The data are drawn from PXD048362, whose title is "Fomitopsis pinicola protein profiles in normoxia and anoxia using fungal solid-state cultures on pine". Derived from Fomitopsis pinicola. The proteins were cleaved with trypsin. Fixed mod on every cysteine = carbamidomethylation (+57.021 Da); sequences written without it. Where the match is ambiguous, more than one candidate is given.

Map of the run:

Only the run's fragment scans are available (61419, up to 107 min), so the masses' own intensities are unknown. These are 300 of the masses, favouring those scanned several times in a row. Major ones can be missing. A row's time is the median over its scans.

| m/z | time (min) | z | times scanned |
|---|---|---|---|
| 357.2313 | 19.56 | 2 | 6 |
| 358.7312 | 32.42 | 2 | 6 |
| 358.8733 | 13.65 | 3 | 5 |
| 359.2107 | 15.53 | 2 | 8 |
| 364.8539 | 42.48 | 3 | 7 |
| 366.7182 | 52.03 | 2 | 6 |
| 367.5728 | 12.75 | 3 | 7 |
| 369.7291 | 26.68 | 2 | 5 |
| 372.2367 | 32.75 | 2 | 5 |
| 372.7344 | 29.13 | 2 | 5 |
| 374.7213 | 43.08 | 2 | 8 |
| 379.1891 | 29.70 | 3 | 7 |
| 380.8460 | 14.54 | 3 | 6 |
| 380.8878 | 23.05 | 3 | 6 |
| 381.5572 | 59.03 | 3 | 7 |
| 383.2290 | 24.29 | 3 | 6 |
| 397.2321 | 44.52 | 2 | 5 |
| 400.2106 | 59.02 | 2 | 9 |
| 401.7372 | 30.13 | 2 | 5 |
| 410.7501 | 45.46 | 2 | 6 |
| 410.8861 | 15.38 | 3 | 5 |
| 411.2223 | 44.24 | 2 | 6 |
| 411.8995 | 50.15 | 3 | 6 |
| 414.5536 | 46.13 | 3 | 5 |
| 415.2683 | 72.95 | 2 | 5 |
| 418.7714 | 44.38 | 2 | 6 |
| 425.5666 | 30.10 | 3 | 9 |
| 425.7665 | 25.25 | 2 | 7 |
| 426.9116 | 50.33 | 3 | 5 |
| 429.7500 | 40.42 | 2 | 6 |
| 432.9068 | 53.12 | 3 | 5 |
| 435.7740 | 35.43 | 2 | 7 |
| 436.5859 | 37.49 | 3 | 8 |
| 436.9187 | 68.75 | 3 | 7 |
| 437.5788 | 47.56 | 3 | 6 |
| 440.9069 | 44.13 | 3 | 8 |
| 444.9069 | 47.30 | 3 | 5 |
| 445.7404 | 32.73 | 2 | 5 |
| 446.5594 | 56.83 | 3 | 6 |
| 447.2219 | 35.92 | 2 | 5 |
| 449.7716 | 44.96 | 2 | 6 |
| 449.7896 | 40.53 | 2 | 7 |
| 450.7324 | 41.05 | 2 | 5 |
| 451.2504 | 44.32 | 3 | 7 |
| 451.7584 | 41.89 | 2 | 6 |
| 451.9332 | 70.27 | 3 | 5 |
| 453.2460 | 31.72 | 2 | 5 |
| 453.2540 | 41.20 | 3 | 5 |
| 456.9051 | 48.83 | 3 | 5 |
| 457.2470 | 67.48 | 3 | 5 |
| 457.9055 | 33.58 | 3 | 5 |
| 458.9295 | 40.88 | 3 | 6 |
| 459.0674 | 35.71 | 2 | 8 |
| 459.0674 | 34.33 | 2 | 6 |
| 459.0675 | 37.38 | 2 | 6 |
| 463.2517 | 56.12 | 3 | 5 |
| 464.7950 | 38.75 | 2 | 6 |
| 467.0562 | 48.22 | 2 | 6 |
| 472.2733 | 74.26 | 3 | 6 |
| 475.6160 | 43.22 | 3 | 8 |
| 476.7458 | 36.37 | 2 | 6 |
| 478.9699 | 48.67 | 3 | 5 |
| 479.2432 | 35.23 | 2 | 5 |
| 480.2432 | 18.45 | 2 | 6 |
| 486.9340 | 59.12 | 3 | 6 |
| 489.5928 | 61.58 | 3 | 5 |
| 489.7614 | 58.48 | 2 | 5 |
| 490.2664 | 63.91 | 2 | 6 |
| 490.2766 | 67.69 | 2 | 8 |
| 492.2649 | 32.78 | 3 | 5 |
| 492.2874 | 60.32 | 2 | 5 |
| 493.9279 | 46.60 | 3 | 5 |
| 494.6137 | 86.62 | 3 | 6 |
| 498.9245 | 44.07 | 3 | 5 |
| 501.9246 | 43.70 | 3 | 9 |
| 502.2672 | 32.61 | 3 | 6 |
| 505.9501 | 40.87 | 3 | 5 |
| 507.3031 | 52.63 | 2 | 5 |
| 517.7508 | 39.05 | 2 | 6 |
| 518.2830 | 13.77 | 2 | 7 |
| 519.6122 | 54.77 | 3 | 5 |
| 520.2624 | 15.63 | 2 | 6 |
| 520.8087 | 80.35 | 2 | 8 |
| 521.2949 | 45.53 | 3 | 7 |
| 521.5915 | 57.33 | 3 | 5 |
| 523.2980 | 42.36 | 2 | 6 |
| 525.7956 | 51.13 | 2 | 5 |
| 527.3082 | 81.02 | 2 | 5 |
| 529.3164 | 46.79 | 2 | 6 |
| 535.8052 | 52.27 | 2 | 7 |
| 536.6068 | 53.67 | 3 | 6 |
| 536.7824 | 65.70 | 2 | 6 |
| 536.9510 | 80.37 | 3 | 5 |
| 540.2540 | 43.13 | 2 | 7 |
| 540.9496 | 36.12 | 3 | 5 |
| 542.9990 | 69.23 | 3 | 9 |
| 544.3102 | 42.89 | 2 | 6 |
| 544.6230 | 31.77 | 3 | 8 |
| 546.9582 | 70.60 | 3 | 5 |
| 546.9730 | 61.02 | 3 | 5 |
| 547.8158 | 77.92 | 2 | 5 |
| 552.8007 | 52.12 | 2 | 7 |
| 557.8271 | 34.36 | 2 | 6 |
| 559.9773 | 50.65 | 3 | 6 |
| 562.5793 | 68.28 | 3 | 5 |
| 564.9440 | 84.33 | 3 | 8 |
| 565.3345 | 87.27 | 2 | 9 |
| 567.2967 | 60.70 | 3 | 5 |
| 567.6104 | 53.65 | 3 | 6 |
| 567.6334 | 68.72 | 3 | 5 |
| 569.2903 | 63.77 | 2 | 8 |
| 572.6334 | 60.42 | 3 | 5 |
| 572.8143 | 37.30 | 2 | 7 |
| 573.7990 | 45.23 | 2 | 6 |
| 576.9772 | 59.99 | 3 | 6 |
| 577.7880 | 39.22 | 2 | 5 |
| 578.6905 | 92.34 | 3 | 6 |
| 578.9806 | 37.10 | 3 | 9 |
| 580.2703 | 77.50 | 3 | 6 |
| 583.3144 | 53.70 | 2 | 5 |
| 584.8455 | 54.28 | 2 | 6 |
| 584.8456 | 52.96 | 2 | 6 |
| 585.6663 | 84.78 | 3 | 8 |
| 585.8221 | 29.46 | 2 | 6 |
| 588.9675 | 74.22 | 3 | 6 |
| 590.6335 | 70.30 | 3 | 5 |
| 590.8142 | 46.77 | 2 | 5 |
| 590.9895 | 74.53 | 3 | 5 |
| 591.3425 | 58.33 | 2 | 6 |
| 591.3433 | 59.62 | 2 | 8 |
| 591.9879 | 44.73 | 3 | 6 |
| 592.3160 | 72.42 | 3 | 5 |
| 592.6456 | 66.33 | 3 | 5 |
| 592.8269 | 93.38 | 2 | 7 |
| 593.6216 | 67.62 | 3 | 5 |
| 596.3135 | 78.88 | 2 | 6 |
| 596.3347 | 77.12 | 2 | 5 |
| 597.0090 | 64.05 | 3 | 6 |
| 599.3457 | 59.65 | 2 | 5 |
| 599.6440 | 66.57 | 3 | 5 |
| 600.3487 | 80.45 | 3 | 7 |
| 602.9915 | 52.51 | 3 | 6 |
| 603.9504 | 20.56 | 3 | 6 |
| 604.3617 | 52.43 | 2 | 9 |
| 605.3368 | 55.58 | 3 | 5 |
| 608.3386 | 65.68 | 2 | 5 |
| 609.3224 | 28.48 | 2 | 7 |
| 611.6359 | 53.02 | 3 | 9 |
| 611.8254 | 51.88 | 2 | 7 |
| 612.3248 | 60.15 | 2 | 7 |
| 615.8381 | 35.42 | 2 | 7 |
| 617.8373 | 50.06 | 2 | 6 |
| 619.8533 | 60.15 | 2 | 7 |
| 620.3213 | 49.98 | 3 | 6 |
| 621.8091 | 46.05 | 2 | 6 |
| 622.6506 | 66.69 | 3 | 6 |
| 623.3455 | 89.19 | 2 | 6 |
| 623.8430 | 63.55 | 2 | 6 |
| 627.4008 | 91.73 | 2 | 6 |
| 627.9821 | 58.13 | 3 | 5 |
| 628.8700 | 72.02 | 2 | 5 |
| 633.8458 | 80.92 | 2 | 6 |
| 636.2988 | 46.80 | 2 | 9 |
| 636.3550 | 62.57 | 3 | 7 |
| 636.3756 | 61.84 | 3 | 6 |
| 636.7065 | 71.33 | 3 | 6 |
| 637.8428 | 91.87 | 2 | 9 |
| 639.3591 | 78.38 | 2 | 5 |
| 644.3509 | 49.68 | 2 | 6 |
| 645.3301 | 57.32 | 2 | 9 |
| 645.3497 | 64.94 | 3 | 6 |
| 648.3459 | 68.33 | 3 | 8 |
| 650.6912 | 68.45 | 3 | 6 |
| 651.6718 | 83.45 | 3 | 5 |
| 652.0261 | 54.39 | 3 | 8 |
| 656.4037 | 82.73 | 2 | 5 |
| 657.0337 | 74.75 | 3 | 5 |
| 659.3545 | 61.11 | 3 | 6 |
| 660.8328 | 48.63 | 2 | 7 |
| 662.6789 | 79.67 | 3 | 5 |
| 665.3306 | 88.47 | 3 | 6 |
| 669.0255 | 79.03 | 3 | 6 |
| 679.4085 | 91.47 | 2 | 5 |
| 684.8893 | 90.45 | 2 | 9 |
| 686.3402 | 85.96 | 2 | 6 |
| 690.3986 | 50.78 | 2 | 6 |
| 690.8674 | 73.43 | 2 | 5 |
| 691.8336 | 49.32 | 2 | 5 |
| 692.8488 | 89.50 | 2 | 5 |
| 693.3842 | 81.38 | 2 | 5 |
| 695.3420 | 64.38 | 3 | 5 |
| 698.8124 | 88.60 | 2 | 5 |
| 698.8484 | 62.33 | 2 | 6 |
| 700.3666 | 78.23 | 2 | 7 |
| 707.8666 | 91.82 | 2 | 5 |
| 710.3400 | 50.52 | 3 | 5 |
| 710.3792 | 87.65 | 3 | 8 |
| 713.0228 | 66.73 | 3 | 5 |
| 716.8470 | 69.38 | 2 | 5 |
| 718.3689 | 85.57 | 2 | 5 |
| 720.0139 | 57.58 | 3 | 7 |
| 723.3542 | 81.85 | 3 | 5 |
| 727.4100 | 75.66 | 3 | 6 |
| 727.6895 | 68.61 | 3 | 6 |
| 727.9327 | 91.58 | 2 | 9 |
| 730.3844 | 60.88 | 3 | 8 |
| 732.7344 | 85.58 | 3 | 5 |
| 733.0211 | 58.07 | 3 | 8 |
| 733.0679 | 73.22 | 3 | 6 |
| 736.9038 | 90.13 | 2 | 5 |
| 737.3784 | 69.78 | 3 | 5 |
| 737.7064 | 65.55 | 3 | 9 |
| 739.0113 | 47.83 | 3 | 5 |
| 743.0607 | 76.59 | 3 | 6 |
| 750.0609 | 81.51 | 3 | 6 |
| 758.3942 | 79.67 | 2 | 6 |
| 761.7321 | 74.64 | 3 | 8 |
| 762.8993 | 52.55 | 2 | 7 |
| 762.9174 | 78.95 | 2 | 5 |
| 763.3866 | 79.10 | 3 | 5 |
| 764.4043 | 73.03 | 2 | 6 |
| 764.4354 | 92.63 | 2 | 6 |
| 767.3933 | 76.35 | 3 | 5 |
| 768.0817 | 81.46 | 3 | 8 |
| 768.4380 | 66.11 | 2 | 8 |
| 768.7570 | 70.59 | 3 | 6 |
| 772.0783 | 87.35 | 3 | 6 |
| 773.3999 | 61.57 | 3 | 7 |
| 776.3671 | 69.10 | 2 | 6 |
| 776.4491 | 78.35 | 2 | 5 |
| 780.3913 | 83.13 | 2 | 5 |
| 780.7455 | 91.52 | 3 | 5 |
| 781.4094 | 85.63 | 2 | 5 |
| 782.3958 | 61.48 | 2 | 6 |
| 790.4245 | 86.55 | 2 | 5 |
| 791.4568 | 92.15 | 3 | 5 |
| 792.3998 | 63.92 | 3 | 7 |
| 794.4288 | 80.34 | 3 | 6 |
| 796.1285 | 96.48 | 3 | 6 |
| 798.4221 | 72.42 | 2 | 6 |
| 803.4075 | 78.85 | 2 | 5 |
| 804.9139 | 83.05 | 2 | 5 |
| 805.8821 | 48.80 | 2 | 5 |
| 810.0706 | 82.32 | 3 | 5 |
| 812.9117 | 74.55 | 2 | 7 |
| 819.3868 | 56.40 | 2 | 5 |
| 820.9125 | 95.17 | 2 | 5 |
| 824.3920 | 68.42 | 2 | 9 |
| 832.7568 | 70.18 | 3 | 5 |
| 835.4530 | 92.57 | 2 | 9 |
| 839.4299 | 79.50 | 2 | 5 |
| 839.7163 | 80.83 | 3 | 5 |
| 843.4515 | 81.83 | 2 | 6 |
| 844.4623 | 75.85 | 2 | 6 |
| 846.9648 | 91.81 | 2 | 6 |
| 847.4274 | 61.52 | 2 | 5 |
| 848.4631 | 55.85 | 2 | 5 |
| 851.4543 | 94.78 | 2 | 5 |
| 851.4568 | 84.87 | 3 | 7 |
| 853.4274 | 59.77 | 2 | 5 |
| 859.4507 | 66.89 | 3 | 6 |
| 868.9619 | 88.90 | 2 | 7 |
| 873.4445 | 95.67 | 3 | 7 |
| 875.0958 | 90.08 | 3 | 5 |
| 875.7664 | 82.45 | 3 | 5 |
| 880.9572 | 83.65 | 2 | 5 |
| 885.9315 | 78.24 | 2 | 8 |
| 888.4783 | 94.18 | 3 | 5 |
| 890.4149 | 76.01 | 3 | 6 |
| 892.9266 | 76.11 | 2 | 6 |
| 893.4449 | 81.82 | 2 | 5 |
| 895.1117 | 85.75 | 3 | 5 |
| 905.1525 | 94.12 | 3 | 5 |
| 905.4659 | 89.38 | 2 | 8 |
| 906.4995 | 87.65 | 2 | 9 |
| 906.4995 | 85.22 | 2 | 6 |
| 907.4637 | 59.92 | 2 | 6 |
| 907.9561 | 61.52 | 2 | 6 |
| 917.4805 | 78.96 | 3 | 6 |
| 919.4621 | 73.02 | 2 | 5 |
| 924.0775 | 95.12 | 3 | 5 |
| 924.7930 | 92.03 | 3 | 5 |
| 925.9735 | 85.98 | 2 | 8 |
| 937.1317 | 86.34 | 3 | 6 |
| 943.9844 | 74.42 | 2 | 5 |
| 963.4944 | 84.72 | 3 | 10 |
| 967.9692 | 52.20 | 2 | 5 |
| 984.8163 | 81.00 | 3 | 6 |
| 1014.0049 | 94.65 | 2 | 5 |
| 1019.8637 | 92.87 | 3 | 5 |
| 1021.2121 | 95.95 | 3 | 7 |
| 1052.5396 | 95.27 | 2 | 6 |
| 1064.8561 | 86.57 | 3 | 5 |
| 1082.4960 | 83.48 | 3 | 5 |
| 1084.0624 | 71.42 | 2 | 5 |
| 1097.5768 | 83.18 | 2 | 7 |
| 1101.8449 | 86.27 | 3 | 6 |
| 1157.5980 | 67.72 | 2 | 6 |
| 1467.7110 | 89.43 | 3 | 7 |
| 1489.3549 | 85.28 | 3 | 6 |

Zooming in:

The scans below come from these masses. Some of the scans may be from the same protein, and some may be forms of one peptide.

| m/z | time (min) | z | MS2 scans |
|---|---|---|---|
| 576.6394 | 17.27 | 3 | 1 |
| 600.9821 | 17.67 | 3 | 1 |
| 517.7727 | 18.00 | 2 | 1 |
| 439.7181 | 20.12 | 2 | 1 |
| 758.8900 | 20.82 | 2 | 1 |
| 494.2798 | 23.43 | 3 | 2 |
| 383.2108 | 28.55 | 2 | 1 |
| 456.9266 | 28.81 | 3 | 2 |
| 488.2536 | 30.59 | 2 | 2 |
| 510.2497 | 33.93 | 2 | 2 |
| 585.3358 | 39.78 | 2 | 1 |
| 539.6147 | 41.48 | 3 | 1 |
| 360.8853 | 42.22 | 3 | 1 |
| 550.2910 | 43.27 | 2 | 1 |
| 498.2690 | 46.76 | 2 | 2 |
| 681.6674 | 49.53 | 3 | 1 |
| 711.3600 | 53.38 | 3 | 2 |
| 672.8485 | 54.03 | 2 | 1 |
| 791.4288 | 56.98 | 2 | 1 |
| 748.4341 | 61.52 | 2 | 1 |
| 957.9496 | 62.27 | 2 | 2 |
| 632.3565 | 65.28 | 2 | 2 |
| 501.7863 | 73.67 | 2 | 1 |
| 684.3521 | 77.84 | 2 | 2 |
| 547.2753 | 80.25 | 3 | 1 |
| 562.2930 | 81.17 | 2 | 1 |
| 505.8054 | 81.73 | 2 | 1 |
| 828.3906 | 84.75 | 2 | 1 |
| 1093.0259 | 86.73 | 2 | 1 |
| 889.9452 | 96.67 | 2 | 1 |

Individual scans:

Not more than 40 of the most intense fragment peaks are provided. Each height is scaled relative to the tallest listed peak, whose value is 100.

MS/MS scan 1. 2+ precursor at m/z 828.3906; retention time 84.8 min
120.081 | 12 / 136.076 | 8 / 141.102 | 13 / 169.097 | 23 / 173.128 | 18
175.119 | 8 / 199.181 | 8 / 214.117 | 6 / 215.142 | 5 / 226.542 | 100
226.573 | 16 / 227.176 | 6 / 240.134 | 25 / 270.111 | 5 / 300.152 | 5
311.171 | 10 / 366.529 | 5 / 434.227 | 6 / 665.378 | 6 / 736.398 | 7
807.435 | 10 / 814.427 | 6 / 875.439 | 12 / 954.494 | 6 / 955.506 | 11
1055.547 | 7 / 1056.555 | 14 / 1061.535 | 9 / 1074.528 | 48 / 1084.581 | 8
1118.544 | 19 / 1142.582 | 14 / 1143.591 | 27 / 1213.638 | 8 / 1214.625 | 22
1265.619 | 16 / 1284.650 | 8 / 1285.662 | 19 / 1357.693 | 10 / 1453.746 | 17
Labelled peaks: 1118.544 is y(9), 1265.619 is y(10), 875.439 is y(7), 120.081 is imm(F), 1061.535 is y(8), 175.119 is y(1)
Proposed peptide: MSTAFGWTVEELER (prob. 90%)
Source protein: PCI domain-containing protein (FOMPIDRAFT_1025401, S8DZ00, Fomitopsis schrenkii)
Further peaks fit a co-eluting peptide: SIPAAASTFAAFELTR (2+), giving 736.398 is y(6), 807.435 is y(7), 1055.547 is y(9), 1142.582 is y(10)

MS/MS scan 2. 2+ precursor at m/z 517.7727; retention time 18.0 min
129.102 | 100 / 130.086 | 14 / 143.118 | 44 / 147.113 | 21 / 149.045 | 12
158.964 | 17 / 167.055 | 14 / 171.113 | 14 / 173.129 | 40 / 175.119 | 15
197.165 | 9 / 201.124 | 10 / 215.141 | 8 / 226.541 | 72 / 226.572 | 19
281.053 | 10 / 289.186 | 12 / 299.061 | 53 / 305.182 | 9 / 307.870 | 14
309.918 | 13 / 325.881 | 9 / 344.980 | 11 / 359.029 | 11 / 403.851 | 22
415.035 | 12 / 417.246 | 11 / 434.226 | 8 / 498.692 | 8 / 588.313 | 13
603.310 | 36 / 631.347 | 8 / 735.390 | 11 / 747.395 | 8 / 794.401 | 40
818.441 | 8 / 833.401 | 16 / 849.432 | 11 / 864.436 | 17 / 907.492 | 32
Labelled peaks: 129.102 is y(1)-H2O, 143.118 is a(2), 147.113 is y(1), 864.436 is y(8), 171.113 is b(2), 130.086 is y(1)-NH3, 735.390 is y(7), 305.182 is y(3), 434.226 is y(4)
Proposed peptide: AVESTIEGTK (prob. 99%)
Source protein: Uncharacterized protein (FOMPIDRAFT_1038295, S8DTN6, Fomitopsis schrenkii)
Further peaks fit a co-eluting peptide: KLYDVQAAK (2+), giving 289.186 is y(3), 417.246 is y(4), 794.401 is y(7), 818.441 is b(7), 907.492 is y(8)

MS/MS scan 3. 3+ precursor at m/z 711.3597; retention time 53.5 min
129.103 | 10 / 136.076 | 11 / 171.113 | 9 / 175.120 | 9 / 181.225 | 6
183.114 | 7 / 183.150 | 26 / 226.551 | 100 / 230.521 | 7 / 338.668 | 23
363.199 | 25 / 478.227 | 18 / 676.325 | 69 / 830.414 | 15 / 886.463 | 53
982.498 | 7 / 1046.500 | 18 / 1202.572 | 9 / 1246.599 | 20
Labelled peaks: 676.325 is y(6), 886.463 is y(8), 363.199 is y(3), 338.668 is y(6)++, 1246.599 is b(12), 1046.500 is b(10), 478.227 is y(4), 175.120 is y(1), 171.113 is int. IG, 982.498 is b(10)-CH4SO
Proposed peptide: AGM[+15.9949]SIGRIEDVTPIPTDSTR (prob. 90%)
Source protein: 40S ribosomal protein S14 (FOMPIDRAFT_1021662, S8EPB6, Fomitopsis schrenkii)

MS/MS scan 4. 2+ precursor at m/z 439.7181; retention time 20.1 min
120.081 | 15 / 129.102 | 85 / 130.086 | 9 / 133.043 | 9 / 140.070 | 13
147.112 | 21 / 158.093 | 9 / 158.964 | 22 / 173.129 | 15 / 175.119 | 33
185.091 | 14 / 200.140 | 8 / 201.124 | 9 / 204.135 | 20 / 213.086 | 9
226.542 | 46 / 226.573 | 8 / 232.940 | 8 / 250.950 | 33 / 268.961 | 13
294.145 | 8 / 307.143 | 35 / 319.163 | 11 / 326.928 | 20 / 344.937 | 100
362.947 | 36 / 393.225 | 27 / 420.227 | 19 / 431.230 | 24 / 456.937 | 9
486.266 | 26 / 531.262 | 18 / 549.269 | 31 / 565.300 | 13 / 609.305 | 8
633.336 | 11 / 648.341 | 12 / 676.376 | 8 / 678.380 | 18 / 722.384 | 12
Labelled peaks: 129.102 is y(1)-H2O, 307.143 is y(2), 549.269 is y(4), 147.112 is y(1), 420.227 is y(3), 531.262 is y(4)-H2O, 648.341 is y(5), 130.086 is y(1)-NH3, 133.043 is imm(C(cam)), 213.086 is b(2)-H2O
Proposed peptide: ETVELCK (prob. 95%)
Source protein: Dihydrodipicolinate synthetase (FOMPIDRAFT_75197, S8FWM8, Fomitopsis schrenkii)

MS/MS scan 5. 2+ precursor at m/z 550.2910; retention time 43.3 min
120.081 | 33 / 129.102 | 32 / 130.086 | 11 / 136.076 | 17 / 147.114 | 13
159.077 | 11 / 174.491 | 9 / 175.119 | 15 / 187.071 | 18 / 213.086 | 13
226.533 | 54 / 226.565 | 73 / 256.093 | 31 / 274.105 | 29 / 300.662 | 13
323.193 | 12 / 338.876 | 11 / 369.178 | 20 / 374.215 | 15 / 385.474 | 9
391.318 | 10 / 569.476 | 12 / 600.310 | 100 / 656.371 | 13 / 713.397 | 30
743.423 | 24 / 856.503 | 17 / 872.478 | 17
Labelled peaks: 600.310 is y(5), 256.093 is b(3)-H2O, 713.397 is y(6), 274.105 is b(3), 369.178 is b(4)-H2O, 187.071 is b(2), 374.215 is y(3), 175.119 is y(1), 300.662 is y(5)++, 159.077 is a(2)
Proposed peptide: DASLLPEAQR (prob. 99%)
Source protein: Dihydrodipicolinate synthetase (FOMPIDRAFT_75197, S8FWM8, Fomitopsis schrenkii)

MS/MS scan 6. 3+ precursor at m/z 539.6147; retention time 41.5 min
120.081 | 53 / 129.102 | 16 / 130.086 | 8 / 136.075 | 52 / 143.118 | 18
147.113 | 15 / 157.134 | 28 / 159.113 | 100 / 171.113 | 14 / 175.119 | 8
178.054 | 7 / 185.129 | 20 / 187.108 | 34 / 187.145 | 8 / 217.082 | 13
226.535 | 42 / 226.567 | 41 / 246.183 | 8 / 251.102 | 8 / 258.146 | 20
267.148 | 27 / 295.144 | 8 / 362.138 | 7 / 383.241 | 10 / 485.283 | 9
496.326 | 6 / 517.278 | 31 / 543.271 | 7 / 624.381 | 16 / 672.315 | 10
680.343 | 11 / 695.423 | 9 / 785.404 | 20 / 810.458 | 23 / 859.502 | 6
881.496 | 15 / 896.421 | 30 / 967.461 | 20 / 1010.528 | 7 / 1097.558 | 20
Labelled peaks: 159.113 is a(2), 136.075 is imm(Y), 187.108 is b(2), 157.134 is int. AL-CO, 810.458 is y(8), 185.129 is int. AL, 258.146 is b(3), 1097.558 is y(11), 143.118 is int. VA-CO, 129.102 is y(1)-H2O, 624.381 is y(6), 147.113 is y(1), 881.496 is y(9), 171.113 is int. VA, 217.082 is int. SE, 680.343 is y(13)++, 383.241 is y(3), 695.423 is y(7), 130.086 is y(1)-NH3, 251.102 is int. YS, 246.183 is y(2), 1010.528 is y(10), 496.326 is y(4)
Proposed peptide: SVAVYSEADAGALHVK (prob. 99%)
Source protein: Uncharacterized protein (FOMPIDRAFT_1038295, S8DTN6, Fomitopsis schrenkii)

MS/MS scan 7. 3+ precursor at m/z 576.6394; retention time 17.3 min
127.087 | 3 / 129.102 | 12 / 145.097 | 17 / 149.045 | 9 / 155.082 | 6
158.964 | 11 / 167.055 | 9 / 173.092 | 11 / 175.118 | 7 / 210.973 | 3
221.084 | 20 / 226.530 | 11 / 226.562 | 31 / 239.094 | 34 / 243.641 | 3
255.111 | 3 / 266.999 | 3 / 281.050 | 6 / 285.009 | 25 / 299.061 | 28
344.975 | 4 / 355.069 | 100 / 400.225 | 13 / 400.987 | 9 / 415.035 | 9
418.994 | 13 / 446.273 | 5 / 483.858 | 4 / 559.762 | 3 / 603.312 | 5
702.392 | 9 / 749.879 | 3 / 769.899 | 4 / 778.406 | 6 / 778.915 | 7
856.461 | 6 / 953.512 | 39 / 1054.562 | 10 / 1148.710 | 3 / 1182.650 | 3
Labelled peaks: 953.512 is y(10), 145.097 is a(2), 400.225 is y(8)++, 173.092 is b(2), 1054.562 is y(11), 702.392 is y(7), 175.118 is y(1), 778.915 is y(17)++ 13C, 856.461 is y(9), 778.406 is y(17)++, 155.082 is b(2)-H2O, 446.273 is y(4), 769.899 is y(17)-NH3++, 1182.650 is y(12)
Proposed peptide: ATGGTGTKTPGPGAQSALR (prob. 99%)
Source protein: 40S ribosomal protein S14 (FOMPIDRAFT_1021662, S8EPB6, Fomitopsis schrenkii)

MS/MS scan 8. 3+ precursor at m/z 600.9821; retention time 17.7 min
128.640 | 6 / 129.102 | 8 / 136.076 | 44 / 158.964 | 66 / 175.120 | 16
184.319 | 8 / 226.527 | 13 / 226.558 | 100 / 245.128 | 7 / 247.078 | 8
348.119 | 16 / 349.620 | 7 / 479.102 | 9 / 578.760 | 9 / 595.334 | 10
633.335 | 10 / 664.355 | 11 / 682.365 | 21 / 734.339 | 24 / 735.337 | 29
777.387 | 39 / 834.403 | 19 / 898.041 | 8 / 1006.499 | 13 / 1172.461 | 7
Labelled peaks: 777.387 is y(8), 682.365 is b(7), 175.120 is y(1), 1006.499 is y(11), 664.355 is b(7)-H2O, 595.334 is b(6), 633.335 is y(6)
Proposed peptide: QRAPAASIGTAGSTSAAQR (prob. 90%)
Source protein: Uncharacterized protein (FOMPIDRAFT_1038295, S8DTN6, Fomitopsis schrenkii)

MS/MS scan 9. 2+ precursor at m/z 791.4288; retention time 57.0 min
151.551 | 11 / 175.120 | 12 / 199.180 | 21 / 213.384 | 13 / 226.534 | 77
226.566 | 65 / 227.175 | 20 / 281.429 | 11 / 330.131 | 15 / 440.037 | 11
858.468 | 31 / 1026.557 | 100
Labelled peaks: 1026.557 is y(10), 858.468 is y(8), 199.180 is a(2), 227.175 is b(2), 330.131 is int. EEA, 175.120 is y(1)
Proposed peptide: IIEEAPAPGLSSELR (prob. 90%)
Source protein: Uncharacterized protein (FOMPIDRAFT_1038295, S8DTN6, Fomitopsis schrenkii)

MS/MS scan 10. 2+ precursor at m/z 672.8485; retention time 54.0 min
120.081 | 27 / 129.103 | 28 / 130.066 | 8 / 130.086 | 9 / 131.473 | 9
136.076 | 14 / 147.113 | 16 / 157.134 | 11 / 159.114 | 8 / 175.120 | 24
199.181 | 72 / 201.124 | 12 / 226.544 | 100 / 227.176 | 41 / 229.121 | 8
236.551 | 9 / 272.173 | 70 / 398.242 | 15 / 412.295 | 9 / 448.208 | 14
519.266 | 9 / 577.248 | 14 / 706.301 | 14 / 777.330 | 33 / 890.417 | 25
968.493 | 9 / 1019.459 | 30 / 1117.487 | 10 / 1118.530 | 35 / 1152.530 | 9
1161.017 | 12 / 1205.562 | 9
Labelled peaks: 199.181 is a(2), 227.176 is b(2), 1118.530 is y(10), 777.330 is y(7), 1019.459 is y(9), 129.103 is y(1)-H2O, 890.417 is y(8), 147.113 is y(1), 448.208 is y(4), 577.248 is y(5), 706.301 is y(6), 201.124 is int. VE-CO, 130.086 is y(1)-NH3, 229.121 is int. VE
Proposed peptide: LIVEIAEEGEDK (prob. 99%)
Source protein: Uncharacterized protein (FOMPIDRAFT_1038295, S8DTN6, Fomitopsis schrenkii)

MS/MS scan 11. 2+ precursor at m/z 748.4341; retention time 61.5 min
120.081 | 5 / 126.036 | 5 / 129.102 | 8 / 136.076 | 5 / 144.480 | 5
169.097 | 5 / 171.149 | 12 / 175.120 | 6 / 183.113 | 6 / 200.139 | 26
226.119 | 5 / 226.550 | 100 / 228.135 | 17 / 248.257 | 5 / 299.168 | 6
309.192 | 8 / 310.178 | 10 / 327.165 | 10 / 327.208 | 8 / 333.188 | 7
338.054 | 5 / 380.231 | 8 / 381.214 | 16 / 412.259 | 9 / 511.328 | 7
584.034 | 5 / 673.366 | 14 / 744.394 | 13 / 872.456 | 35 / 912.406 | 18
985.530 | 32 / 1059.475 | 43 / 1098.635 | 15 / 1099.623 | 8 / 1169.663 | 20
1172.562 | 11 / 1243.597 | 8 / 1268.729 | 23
Labelled peaks: 872.456 is y(8), 985.530 is y(9), 200.139 is a(2), 1268.729 is y(12), 1169.663 is y(11), 228.135 is b(2), 381.214 is b(4)-NH3, 1098.635 is y(10), 673.366 is y(6), 744.394 is y(7), 310.178 is b(3)-NH3, 380.231 is b(4)-H2O, 309.192 is b(3)-H2O, 327.208 is b(3), 511.328 is b(5), 175.120 is y(1)
Proposed peptide: QVVALIQAGEIQAR (prob. 99%)
Source protein: PCI domain-containing protein (FOMPIDRAFT_1025401, S8DZ00, Fomitopsis schrenkii)

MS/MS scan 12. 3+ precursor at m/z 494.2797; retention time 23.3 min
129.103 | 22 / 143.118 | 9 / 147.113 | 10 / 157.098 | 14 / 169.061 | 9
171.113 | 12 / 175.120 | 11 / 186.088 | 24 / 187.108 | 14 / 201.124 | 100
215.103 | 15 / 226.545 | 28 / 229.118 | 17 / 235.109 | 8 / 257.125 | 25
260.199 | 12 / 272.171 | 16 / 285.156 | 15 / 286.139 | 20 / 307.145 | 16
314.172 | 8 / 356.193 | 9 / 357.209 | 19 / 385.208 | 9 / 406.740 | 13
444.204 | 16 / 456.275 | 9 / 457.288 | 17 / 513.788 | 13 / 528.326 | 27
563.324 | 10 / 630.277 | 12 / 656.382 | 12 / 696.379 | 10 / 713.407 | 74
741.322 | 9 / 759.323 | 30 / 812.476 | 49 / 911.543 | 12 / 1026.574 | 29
Labelled peaks: 713.407 is y(7), 812.476 is y(8), 1026.574 is y(10), 528.326 is y(5), 257.125 is int. GQA, 186.088 is int. GQ, 129.103 is a(2), 286.139 is int. AVD, 357.209 is y(7)++, 457.288 is y(4), 272.171 is y(2), 285.156 is b(3), 215.103 is int. VD, 157.098 is b(2), 187.108 is int. VD-CO, 406.740 is y(8)++, 513.788 is y(10)++, 171.113 is int. AV, 911.543 is y(9), 656.382 is y(6), 175.120 is y(1), 563.324 is y(11)++, 696.379 is y(7)-NH3, 143.118 is int. AV-CO, 456.275 is y(9)++, 385.208 is int. AVDV, 356.193 is b(4), 314.172 is int. VDV
Proposed peptide: VGQAVDVVGQAGKPR (prob. 99%)
Source protein: 26S proteasome regulatory subunit RPN1 (FOMPIDRAFT_160092, S8FGC2, Fomitopsis schrenkii)

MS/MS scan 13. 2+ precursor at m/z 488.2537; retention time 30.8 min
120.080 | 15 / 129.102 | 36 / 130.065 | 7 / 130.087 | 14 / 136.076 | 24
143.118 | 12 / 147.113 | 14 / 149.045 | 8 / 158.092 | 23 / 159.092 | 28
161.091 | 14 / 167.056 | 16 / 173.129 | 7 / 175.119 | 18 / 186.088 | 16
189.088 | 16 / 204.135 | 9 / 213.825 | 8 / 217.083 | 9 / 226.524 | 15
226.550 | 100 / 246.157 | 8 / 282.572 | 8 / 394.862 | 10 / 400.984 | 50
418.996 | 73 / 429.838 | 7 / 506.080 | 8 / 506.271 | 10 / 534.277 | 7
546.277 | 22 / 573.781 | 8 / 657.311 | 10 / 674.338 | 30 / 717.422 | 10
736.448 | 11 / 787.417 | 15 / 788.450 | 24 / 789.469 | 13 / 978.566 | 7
Labelled peaks: 674.338 is y(5), 159.092 is imm(W), 158.092 is y(1)-NH3, 546.277 is y(4), 175.119 is y(1), 189.088 is b(2), 787.417 is y(6), 161.091 is a(2), 657.311 is y(5)-NH3, 246.157 is y(2)
Proposed peptide: STLQNWAR (prob. 99%)
Source protein: DNA helicase (FOMPIDRAFT_161571, S8FCY6, Fomitopsis schrenkii)

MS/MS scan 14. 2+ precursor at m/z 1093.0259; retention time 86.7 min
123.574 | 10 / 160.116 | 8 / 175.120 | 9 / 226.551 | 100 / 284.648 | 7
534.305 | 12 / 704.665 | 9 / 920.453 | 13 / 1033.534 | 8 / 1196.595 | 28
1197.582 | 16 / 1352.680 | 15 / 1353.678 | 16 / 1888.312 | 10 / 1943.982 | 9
Labelled peaks: 1196.595 is y(9), 1353.678 is y(11) 13C, 1352.680 is y(11), 920.453 is y(7), 534.305 is y(4), 175.120 is y(1), 1033.534 is y(8)
Proposed peptide: ILDDDNFGVYIEQEPYVR (prob. 90%)
Source protein: PCI domain-containing protein (FOMPIDRAFT_1025401, S8DZ00, Fomitopsis schrenkii)

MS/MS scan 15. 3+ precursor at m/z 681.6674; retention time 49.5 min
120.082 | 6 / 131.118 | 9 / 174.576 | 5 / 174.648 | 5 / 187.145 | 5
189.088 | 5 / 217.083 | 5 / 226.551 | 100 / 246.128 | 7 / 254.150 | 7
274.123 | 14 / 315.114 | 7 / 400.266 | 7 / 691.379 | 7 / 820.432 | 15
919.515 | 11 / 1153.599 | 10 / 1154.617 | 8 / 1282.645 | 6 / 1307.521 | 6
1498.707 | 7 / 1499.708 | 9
Labelled peaks: 820.432 is y(6), 274.123 is b(2), 919.515 is y(7), 1153.599 is y(9), 1499.708 is y(12) 13C, 246.128 is a(2), 400.266 is y(3), 1498.707 is y(12), 691.379 is y(5), 1282.645 is y(10), 120.082 is imm(F)
Proposed peptide: ICATVSEESFVEQYPRK (prob. 99%)
Source protein: Dihydrodipicolinate synthetase (FOMPIDRAFT_75197, S8FWM8, Fomitopsis schrenkii)

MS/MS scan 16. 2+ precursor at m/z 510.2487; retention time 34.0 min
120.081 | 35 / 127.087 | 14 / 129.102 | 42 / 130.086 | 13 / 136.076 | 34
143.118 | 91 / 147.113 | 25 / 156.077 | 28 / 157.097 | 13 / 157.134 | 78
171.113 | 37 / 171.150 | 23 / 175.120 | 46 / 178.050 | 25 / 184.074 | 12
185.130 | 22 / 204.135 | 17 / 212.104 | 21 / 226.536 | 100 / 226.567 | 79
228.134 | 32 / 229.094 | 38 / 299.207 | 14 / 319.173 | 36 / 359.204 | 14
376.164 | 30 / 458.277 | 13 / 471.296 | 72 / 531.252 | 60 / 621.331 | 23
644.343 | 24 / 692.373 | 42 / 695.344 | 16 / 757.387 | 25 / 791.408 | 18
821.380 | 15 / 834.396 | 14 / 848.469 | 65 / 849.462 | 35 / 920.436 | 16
Labelled peaks: 531.252 is y(5), 175.120 is y(1), 229.094 is b(2), 319.173 is y(3), 120.081 is imm(F), 376.164 is b(3), 644.343 is y(6), 791.408 is y(7)
Proposed peptide: NNFLPDSGR (prob. 99%)
Source protein: Uncharacterized protein (FOMPIDRAFT_1038295, S8DTN6, Fomitopsis schrenkii)
Further peaks fit a co-eluting peptide: AVGVAYVPSR (2+), giving 171.113 is b(2), 228.134 is b(3), 359.204 is y(3), 458.277 is y(4), 692.373 is y(6), 848.469 is y(8)

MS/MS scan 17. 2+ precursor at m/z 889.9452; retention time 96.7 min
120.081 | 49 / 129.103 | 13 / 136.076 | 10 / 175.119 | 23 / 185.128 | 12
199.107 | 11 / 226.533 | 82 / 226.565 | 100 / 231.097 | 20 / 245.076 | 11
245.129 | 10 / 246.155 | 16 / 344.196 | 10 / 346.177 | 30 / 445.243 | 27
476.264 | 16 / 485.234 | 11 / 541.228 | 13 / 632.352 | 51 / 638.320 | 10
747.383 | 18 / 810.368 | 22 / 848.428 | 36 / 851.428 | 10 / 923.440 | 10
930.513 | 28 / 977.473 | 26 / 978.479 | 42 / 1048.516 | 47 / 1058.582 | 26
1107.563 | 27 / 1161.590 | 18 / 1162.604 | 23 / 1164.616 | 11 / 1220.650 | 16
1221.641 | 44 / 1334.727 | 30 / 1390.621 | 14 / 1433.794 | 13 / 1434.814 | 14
Labelled peaks: 1107.563 is y(10), 810.368 is y(7), 231.097 is b(2), 1220.650 is y(11), 129.103 is y(1)-H2O, 541.228 is b(6)-H2O, 923.440 is y(8), 136.076 is imm(Y), 638.320 is y(5)
Proposed peptide: TEADAALALLGDYVDNK (prob. 90%)
Source protein: 26S proteasome regulatory subunit RPN1 (FOMPIDRAFT_160092, S8FGC2, Fomitopsis schrenkii)
Further peaks fit a co-eluting peptide: IENQQGVDNFDEILAETDGVMVAR (3+), giving 175.119 is y(1), 246.155 is y(2), 476.264 is y(4), 485.234 is b(4), 632.352 is y(6), 747.383 is y(7), 848.428 is y(8), 977.473 is y(9), 1161.590 is y(11)

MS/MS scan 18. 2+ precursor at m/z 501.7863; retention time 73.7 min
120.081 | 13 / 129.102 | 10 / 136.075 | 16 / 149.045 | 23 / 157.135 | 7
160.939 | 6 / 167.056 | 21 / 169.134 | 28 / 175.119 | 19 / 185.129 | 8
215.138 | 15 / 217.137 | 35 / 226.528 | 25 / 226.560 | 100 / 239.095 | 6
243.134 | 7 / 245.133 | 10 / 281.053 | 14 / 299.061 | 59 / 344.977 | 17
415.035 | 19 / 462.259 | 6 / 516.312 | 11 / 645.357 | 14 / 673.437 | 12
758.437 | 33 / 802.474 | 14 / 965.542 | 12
Labelled peaks: 217.137 is a(2), 758.437 is y(6), 175.119 is y(1), 645.357 is y(5), 516.312 is y(4), 245.133 is b(2)
Proposed peptide: LMLEILDR (prob. 99%)
Source protein: PCI domain-containing protein (FOMPIDRAFT_1025401, S8DZ00, Fomitopsis schrenkii)

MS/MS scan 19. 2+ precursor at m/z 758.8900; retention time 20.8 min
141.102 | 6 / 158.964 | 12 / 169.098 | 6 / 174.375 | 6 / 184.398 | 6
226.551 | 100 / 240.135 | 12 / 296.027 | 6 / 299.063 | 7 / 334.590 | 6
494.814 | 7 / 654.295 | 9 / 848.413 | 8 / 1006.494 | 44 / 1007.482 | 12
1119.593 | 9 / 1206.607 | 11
Labelled peaks: 1006.494 is y(11), 240.135 is b(3), 1206.607 is y(13), 141.102 is a(2), 169.098 is b(2)
Proposed peptide: APAASIGTAGSTSAAQR (prob. 90%)
Source protein: Uncharacterized protein (FOMPIDRAFT_1038295, S8DTN6, Fomitopsis schrenkii)

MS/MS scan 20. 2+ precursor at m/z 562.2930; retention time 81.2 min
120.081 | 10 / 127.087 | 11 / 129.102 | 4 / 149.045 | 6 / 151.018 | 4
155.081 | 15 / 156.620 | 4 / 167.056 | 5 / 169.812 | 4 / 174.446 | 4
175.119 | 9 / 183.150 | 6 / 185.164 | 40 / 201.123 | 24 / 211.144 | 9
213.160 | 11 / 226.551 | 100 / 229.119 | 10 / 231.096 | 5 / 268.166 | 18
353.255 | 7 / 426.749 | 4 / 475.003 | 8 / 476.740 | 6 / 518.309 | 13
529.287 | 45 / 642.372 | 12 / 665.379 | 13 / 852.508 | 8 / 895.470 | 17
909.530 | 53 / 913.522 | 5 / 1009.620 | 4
Labelled peaks: 201.123 is a(2), 895.470 is y(7), 665.379 is y(5), 518.309 is y(4), 229.119 is b(2), 120.081 is imm(F), 175.119 is y(1)
Proposed peptide: DITEFPVFR (prob. 99%)
Source protein: DNA helicase (FOMPIDRAFT_161571, S8FCY6, Fomitopsis schrenkii)
Further peaks fit a co-eluting peptide: IVGPLLPWAR (2+), giving 213.160 is b(2), 529.287 is y(4), 642.372 is y(5), 852.508 is y(7), 909.530 is y(8)

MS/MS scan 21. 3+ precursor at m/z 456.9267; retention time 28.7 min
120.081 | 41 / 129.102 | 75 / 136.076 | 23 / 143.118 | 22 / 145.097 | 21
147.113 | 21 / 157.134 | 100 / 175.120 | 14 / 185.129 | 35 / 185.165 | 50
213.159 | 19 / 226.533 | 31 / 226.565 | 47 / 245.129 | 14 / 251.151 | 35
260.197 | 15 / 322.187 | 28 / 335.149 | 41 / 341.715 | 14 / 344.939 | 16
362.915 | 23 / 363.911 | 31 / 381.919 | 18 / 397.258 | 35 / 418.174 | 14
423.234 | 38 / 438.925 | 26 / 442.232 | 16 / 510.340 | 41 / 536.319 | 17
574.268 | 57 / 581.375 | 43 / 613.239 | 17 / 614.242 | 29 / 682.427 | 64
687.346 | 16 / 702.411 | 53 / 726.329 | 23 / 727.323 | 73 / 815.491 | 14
Labelled peaks: 129.102 is y(1)-H2O, 682.427 is y(6), 574.268 is b(5), 581.375 is y(5), 510.340 is y(4), 423.234 is int. TALH, 397.258 is y(3), 322.187 is int. ALH, 147.113 is y(1), 687.346 is b(6), 260.197 is y(2), 418.174 is b(3), 341.715 is y(6)++
Proposed peptide: CKEVGITALHIK (prob. 99%)
Source protein: 40S ribosomal protein S14 (FOMPIDRAFT_1021662, S8EPB6, Fomitopsis schrenkii)

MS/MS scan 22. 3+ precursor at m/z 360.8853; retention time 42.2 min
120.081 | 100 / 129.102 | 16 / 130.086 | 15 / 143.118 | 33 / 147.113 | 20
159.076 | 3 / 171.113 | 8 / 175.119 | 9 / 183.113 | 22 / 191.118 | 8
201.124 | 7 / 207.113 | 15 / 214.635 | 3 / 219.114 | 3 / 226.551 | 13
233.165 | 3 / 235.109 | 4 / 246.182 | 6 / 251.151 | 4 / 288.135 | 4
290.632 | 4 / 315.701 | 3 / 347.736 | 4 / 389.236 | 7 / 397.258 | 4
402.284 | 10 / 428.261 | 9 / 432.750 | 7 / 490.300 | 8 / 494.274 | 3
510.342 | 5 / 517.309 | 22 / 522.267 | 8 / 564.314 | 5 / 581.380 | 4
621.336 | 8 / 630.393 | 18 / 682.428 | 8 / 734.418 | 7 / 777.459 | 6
Relative to scan 21, this peptide measures about 288.12 Da lighter. Recurring here: scan 21's y(1), y(3), y(4), y(5) and y(6).
Labelled peaks: 147.113 is y(1), 129.102 is y(1)-H2O, 130.086 is y(1)-NH3, 682.428 is y(6), 201.124 is a(2), 510.342 is y(4), 397.258 is y(3), 581.380 is y(5)
Proposed peptide: EVGITALHIK (prob. 90%)
Source protein: 40S ribosomal protein S14 (FOMPIDRAFT_1021662, S8EPB6, Fomitopsis schrenkii)

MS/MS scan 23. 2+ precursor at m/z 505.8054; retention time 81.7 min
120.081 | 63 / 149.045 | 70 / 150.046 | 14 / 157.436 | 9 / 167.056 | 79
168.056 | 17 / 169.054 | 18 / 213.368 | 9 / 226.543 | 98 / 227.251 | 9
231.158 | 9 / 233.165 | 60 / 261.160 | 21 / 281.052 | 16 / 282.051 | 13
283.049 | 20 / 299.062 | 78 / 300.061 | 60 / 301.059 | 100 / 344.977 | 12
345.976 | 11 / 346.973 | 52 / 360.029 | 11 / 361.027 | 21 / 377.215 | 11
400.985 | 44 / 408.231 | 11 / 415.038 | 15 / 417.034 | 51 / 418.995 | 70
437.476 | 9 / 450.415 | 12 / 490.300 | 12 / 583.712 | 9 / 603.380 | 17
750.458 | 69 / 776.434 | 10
Labelled peaks: 750.458 is y(6), 120.081 is imm(F), 233.165 is a(2), 261.160 is b(2), 603.380 is y(5), 490.300 is y(4), 408.231 is b(3), 377.215 is y(3)
Proposed peptide: FIFLLTTR (prob. 98%)
Source protein: DNA helicase (FOMPIDRAFT_161571, S8FCY6, Fomitopsis schrenkii)

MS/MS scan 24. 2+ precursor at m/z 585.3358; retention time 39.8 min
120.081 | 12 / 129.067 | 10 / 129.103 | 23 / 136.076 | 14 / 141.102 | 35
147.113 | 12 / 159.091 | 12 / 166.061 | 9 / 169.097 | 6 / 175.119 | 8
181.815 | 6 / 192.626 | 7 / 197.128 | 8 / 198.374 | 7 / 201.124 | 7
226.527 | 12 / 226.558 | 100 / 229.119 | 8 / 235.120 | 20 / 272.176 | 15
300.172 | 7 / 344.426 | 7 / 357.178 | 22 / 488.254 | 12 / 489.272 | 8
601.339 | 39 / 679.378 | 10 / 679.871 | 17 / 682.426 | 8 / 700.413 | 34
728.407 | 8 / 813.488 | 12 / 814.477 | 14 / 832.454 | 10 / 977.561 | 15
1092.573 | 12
Labelled peaks: 601.339 is y(5), 700.413 is y(6), 357.178 is b(3), 977.561 is b(9)-H2O, 813.488 is y(7), 488.254 is y(4), 229.119 is b(2), 175.119 is y(1), 682.426 is b(6), 201.124 is a(2)
Proposed peptide: LDQLVIQQGR (prob. 99%)
Source protein: DNA helicase (FOMPIDRAFT_161571, S8FCY6, Fomitopsis schrenkii)

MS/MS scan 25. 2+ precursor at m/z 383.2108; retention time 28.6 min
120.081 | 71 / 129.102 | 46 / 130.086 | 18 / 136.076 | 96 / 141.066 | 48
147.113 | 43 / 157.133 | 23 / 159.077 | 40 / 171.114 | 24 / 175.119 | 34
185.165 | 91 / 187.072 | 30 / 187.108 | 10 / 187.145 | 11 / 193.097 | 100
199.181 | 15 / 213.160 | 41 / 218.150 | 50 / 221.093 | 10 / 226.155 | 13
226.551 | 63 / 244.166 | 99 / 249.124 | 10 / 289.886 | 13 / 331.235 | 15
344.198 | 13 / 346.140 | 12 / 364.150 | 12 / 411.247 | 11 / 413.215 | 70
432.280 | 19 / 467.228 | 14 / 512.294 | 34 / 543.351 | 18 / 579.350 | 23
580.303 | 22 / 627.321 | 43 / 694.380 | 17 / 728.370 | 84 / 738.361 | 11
Labelled peaks: 120.081 is imm(F), 218.150 is y(2), 129.102 is y(1)-H2O, 147.113 is y(1), 159.077 is a(2), 187.072 is b(2), 579.350 is y(5), 432.280 is y(4), 130.086 is y(1)-NH3, 694.380 is y(6), 331.235 is y(3), 364.150 is int. DFT, 346.140 is int. DFT-H2O
Proposed peptide: ADFTIAK (prob. 95%)
Source protein: Dihydrodipicolinate synthetase (FOMPIDRAFT_75197, S8FWM8, Fomitopsis schrenkii)

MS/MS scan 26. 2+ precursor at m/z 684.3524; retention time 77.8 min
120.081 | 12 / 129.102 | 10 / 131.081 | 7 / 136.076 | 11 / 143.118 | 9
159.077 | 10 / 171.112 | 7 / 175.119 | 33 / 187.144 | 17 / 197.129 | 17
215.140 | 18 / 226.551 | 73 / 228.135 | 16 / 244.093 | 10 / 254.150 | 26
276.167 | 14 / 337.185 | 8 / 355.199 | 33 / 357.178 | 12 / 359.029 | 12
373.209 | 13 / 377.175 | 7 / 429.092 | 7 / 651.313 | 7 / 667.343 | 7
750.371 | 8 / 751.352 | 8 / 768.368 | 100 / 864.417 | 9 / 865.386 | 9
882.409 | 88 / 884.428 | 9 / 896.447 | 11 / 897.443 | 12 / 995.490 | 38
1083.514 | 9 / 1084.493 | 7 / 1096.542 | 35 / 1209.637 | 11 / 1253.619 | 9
Labelled peaks: 768.368 is y(6), 882.409 is y(7), 995.490 is y(8), 1096.542 is y(9), 175.119 is y(1), 355.199 is b(4)-H2O, 254.150 is b(3)-H2O, 215.140 is int. TL, 197.129 is int. TL-H2O, 187.144 is int. TL-CO, 228.135 is int. IN, 373.209 is b(4), 120.081 is imm(F), 1209.637 is y(10), 159.077 is b(2), 865.386 is y(7)-NH3, 131.081 is a(2), 377.175 is y(3)
Proposed peptide: GTLTINPFFSDR (prob. 99%)
Source protein: 26S proteasome regulatory subunit RPN1 (FOMPIDRAFT_160092, S8FGC2, Fomitopsis schrenkii)

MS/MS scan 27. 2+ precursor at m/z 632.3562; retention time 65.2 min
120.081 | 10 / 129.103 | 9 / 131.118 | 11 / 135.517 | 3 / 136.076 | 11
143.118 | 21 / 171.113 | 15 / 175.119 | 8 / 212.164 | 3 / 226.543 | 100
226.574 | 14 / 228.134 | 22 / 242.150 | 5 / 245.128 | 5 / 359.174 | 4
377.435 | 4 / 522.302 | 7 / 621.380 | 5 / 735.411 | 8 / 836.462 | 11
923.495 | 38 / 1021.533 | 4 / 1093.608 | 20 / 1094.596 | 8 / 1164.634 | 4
Labelled peaks: 923.495 is y(8), 228.134 is b(3), 143.118 is a(2), 1093.608 is y(10), 171.113 is b(2), 836.462 is y(7), 120.081 is imm(F), 735.411 is y(6), 175.119 is y(1), 522.302 is y(4), 242.150 is int. AGL, 1164.634 is y(11)
Proposed peptide: VAGLSTNVSFLR (prob. 99%)
Source protein: Uncharacterized protein (FOMPIDRAFT_1038295, S8DTN6, Fomitopsis schrenkii)

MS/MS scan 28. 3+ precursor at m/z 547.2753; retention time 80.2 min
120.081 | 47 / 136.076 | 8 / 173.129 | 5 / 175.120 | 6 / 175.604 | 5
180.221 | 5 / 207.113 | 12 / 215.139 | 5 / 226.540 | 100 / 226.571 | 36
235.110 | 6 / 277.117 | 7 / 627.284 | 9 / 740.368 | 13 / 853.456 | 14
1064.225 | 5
Labelled peaks: 120.081 is imm(F), 853.456 is y(7), 740.368 is y(6), 207.113 is a(2), 627.284 is y(5), 136.076 is imm(Y), 277.117 is int. FE, 175.120 is y(1), 235.110 is b(2)
Proposed peptide: FSFEYIIIDEAHR (prob. 90%)
Source protein: DNA helicase (FOMPIDRAFT_161571, S8FCY6, Fomitopsis schrenkii)

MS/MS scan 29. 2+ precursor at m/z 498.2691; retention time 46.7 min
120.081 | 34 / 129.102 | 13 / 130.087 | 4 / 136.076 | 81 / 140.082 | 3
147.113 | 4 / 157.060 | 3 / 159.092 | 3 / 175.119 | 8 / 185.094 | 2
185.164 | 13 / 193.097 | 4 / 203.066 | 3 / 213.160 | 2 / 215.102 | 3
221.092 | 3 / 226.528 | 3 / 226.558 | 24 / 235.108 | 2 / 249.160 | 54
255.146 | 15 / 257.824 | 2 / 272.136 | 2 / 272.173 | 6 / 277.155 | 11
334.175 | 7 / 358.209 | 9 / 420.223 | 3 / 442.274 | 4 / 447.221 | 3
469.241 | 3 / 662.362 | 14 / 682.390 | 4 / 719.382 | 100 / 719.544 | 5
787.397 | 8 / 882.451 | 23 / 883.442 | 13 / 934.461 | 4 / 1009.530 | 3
Labelled peaks: 719.382 is y(7), 136.076 is imm(Y), 249.160 is a(2), 882.451 is y(8), 255.146 is y(2)-NH3, 662.362 is y(6), 277.155 is b(2), 175.119 is y(1), 334.175 is b(3), 272.173 is y(2), 442.274 is y(4), 193.097 is int. YG-CO, 221.092 is int. YG
Proposed peptide: LYGYGGLPR (prob. 99%)
Source protein: Dihydrodipicolinate synthetase (FOMPIDRAFT_75197, S8FWM8, Fomitopsis schrenkii)

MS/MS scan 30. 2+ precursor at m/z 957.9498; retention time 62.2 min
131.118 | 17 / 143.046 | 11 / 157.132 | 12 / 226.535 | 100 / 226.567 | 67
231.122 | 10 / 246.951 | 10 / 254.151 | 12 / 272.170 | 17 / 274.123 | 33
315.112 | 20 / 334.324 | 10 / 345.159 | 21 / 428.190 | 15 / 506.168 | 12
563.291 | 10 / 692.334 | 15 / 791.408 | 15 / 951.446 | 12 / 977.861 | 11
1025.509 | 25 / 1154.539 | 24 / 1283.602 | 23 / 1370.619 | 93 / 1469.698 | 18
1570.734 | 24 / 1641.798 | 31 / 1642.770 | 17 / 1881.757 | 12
Against scan 15, this peptide measures about 128.10 Da lighter. Shared peaks include scan 15's b(2). Moved by the same mass: scan 15's y(3) to 272.170 (y(2) here), y(5) to 563.291 (y(4) here), y(6) to 692.334 (y(5) here), y(7) to 791.408 (y(6) here), y(9) to 1025.509 (y(8) here).
Labelled peaks: 1370.619 is y(11), 274.123 is b(2), 1641.798 is y(14), 1025.509 is y(8), 1154.539 is y(9), 1570.734 is y(13), 1283.602 is y(10), 345.159 is b(3), 1469.698 is y(12), 272.170 is y(2), 791.408 is y(6), 428.190 is b(4)-H2O, 692.334 is y(5), 563.291 is y(4)
Proposed peptide: ICATVSEESFVEQYPR (prob. 99%)
Source protein: Dihydrodipicolinate synthetase (FOMPIDRAFT_75197, S8FWM8, Fomitopsis schrenkii)

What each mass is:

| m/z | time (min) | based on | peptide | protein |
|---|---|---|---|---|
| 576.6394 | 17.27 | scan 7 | ATGGTGTKTPGPGAQSALR | 40S ribosomal protein S14 (S8EPB6) |
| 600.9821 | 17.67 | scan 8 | QRAPAASIGTAGSTSAAQR | Uncharacterized protein (S8DTN6) |
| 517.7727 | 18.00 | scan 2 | AVESTIEGTK | Uncharacterized protein (S8DTN6) |
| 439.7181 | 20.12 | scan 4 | ETVELCK | Dihydrodipicolinate synthetase (S8FWM8) |
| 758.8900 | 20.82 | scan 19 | APAASIGTAGSTSAAQR | Uncharacterized protein (S8DTN6) |
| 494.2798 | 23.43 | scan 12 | VGQAVDVVGQAGKPR | 26S proteasome regulatory subunit RPN1 (S8FGC2) |
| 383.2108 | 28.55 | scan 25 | ADFTIAK | Dihydrodipicolinate synthetase (S8FWM8) |
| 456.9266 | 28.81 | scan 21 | CKEVGITALHIK | 40S ribosomal protein S14 (S8EPB6) |
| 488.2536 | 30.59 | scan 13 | STLQNWAR | DNA helicase (S8FCY6) |
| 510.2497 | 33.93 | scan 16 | NNFLPDSGR | Uncharacterized protein (S8DTN6) |
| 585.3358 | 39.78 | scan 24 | LDQLVIQQGR | DNA helicase (S8FCY6) |
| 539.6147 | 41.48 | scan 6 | SVAVYSEADAGALHVK | Uncharacterized protein (S8DTN6) |
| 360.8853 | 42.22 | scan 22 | EVGITALHIK | 40S ribosomal protein S14 (S8EPB6) |
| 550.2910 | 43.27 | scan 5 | DASLLPEAQR | Dihydrodipicolinate synthetase (S8FWM8) |
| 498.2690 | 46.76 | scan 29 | LYGYGGLPR | Dihydrodipicolinate synthetase (S8FWM8) |
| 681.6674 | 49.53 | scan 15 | ICATVSEESFVEQYPRK | Dihydrodipicolinate synthetase (S8FWM8) |
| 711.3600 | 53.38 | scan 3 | AGM[+15.9949]SIGRIEDVTPIPTDSTR | 40S ribosomal protein S14 (S8EPB6) |
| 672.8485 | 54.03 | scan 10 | LIVEIAEEGEDK | Uncharacterized protein (S8DTN6) |
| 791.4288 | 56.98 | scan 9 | IIEEAPAPGLSSELR | Uncharacterized protein (S8DTN6) |
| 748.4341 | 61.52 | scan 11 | QVVALIQAGEIQAR | PCI domain-containing protein (S8DZ00) |
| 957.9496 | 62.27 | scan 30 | ICATVSEESFVEQYPR | Dihydrodipicolinate synthetase (S8FWM8) |
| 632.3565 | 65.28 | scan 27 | VAGLSTNVSFLR | Uncharacterized protein (S8DTN6) |
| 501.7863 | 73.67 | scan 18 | LMLEILDR | PCI domain-containing protein (S8DZ00) |
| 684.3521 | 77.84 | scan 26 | GTLTINPFFSDR | 26S proteasome regulatory subunit RPN1 (S8FGC2) |
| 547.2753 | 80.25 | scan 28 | FSFEYIIIDEAHR | DNA helicase (S8FCY6) |
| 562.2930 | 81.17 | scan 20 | DITEFPVFR | DNA helicase (S8FCY6) |
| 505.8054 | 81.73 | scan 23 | FIFLLTTR | DNA helicase (S8FCY6) |
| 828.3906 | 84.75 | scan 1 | MSTAFGWTVEELER | PCI domain-containing protein (S8DZ00) |
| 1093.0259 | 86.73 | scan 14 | ILDDDNFGVYIEQEPYVR | PCI domain-containing protein (S8DZ00) |
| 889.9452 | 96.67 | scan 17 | TEADAALALLGDYVDNK | 26S proteasome regulatory subunit RPN1 (S8FGC2) |

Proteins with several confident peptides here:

- Scans 1, 11, 14 and 18: 4 peptides of PCI domain-containing protein (FOMPIDRAFT_1025401, S8DZ00, Fomitopsis schrenkii). These scans cover residues 240-257, 270-277 and 319-346 of its 417 residues.
- Scans 2, 6, 8, 9, 10, 16, 19 and 27: 8 peptides of Uncharacterized protein (FOMPIDRAFT_1038295, S8DTN6, Fomitopsis schrenkii). These scans cover residues 44-59, 254-268, 363-371, 462-473, 604-613, 621-639 and 739-750 of its 750 residues.
- Scans 3, 7, 21 and 22: 4 peptides of 40S ribosomal protein S14 (FOMPIDRAFT_1021662, S8EPB6, Fomitopsis schrenkii). These scans cover residues 85-96, 99-117 and 122-141 of its 151 residues.
- Scans 4, 5, 15, 25, 29 and 30: 6 peptides of Dihydrodipicolinate synthetase (FOMPIDRAFT_75197, S8FWM8, Fomitopsis schrenkii). These scans cover residues 102-108, 197-213, 265-274, 282-288 and 301-309 of its 345 residues.
- Scans 12, 17 and 26: 3 peptides of 26S proteasome regulatory subunit RPN1 (FOMPIDRAFT_160092, S8FGC2, Fomitopsis schrenkii). These scans cover residues 497-513, 815-826 and 887-901 of its 955 residues.
- Scans 13, 20, 23, 24 and 28: 5 peptides of DNA helicase (FOMPIDRAFT_161571, S8FCY6, Fomitopsis schrenkii). These scans cover residues 160-167, 221-233, 482-489, 556-565 and 912-920 of its 1001 residues.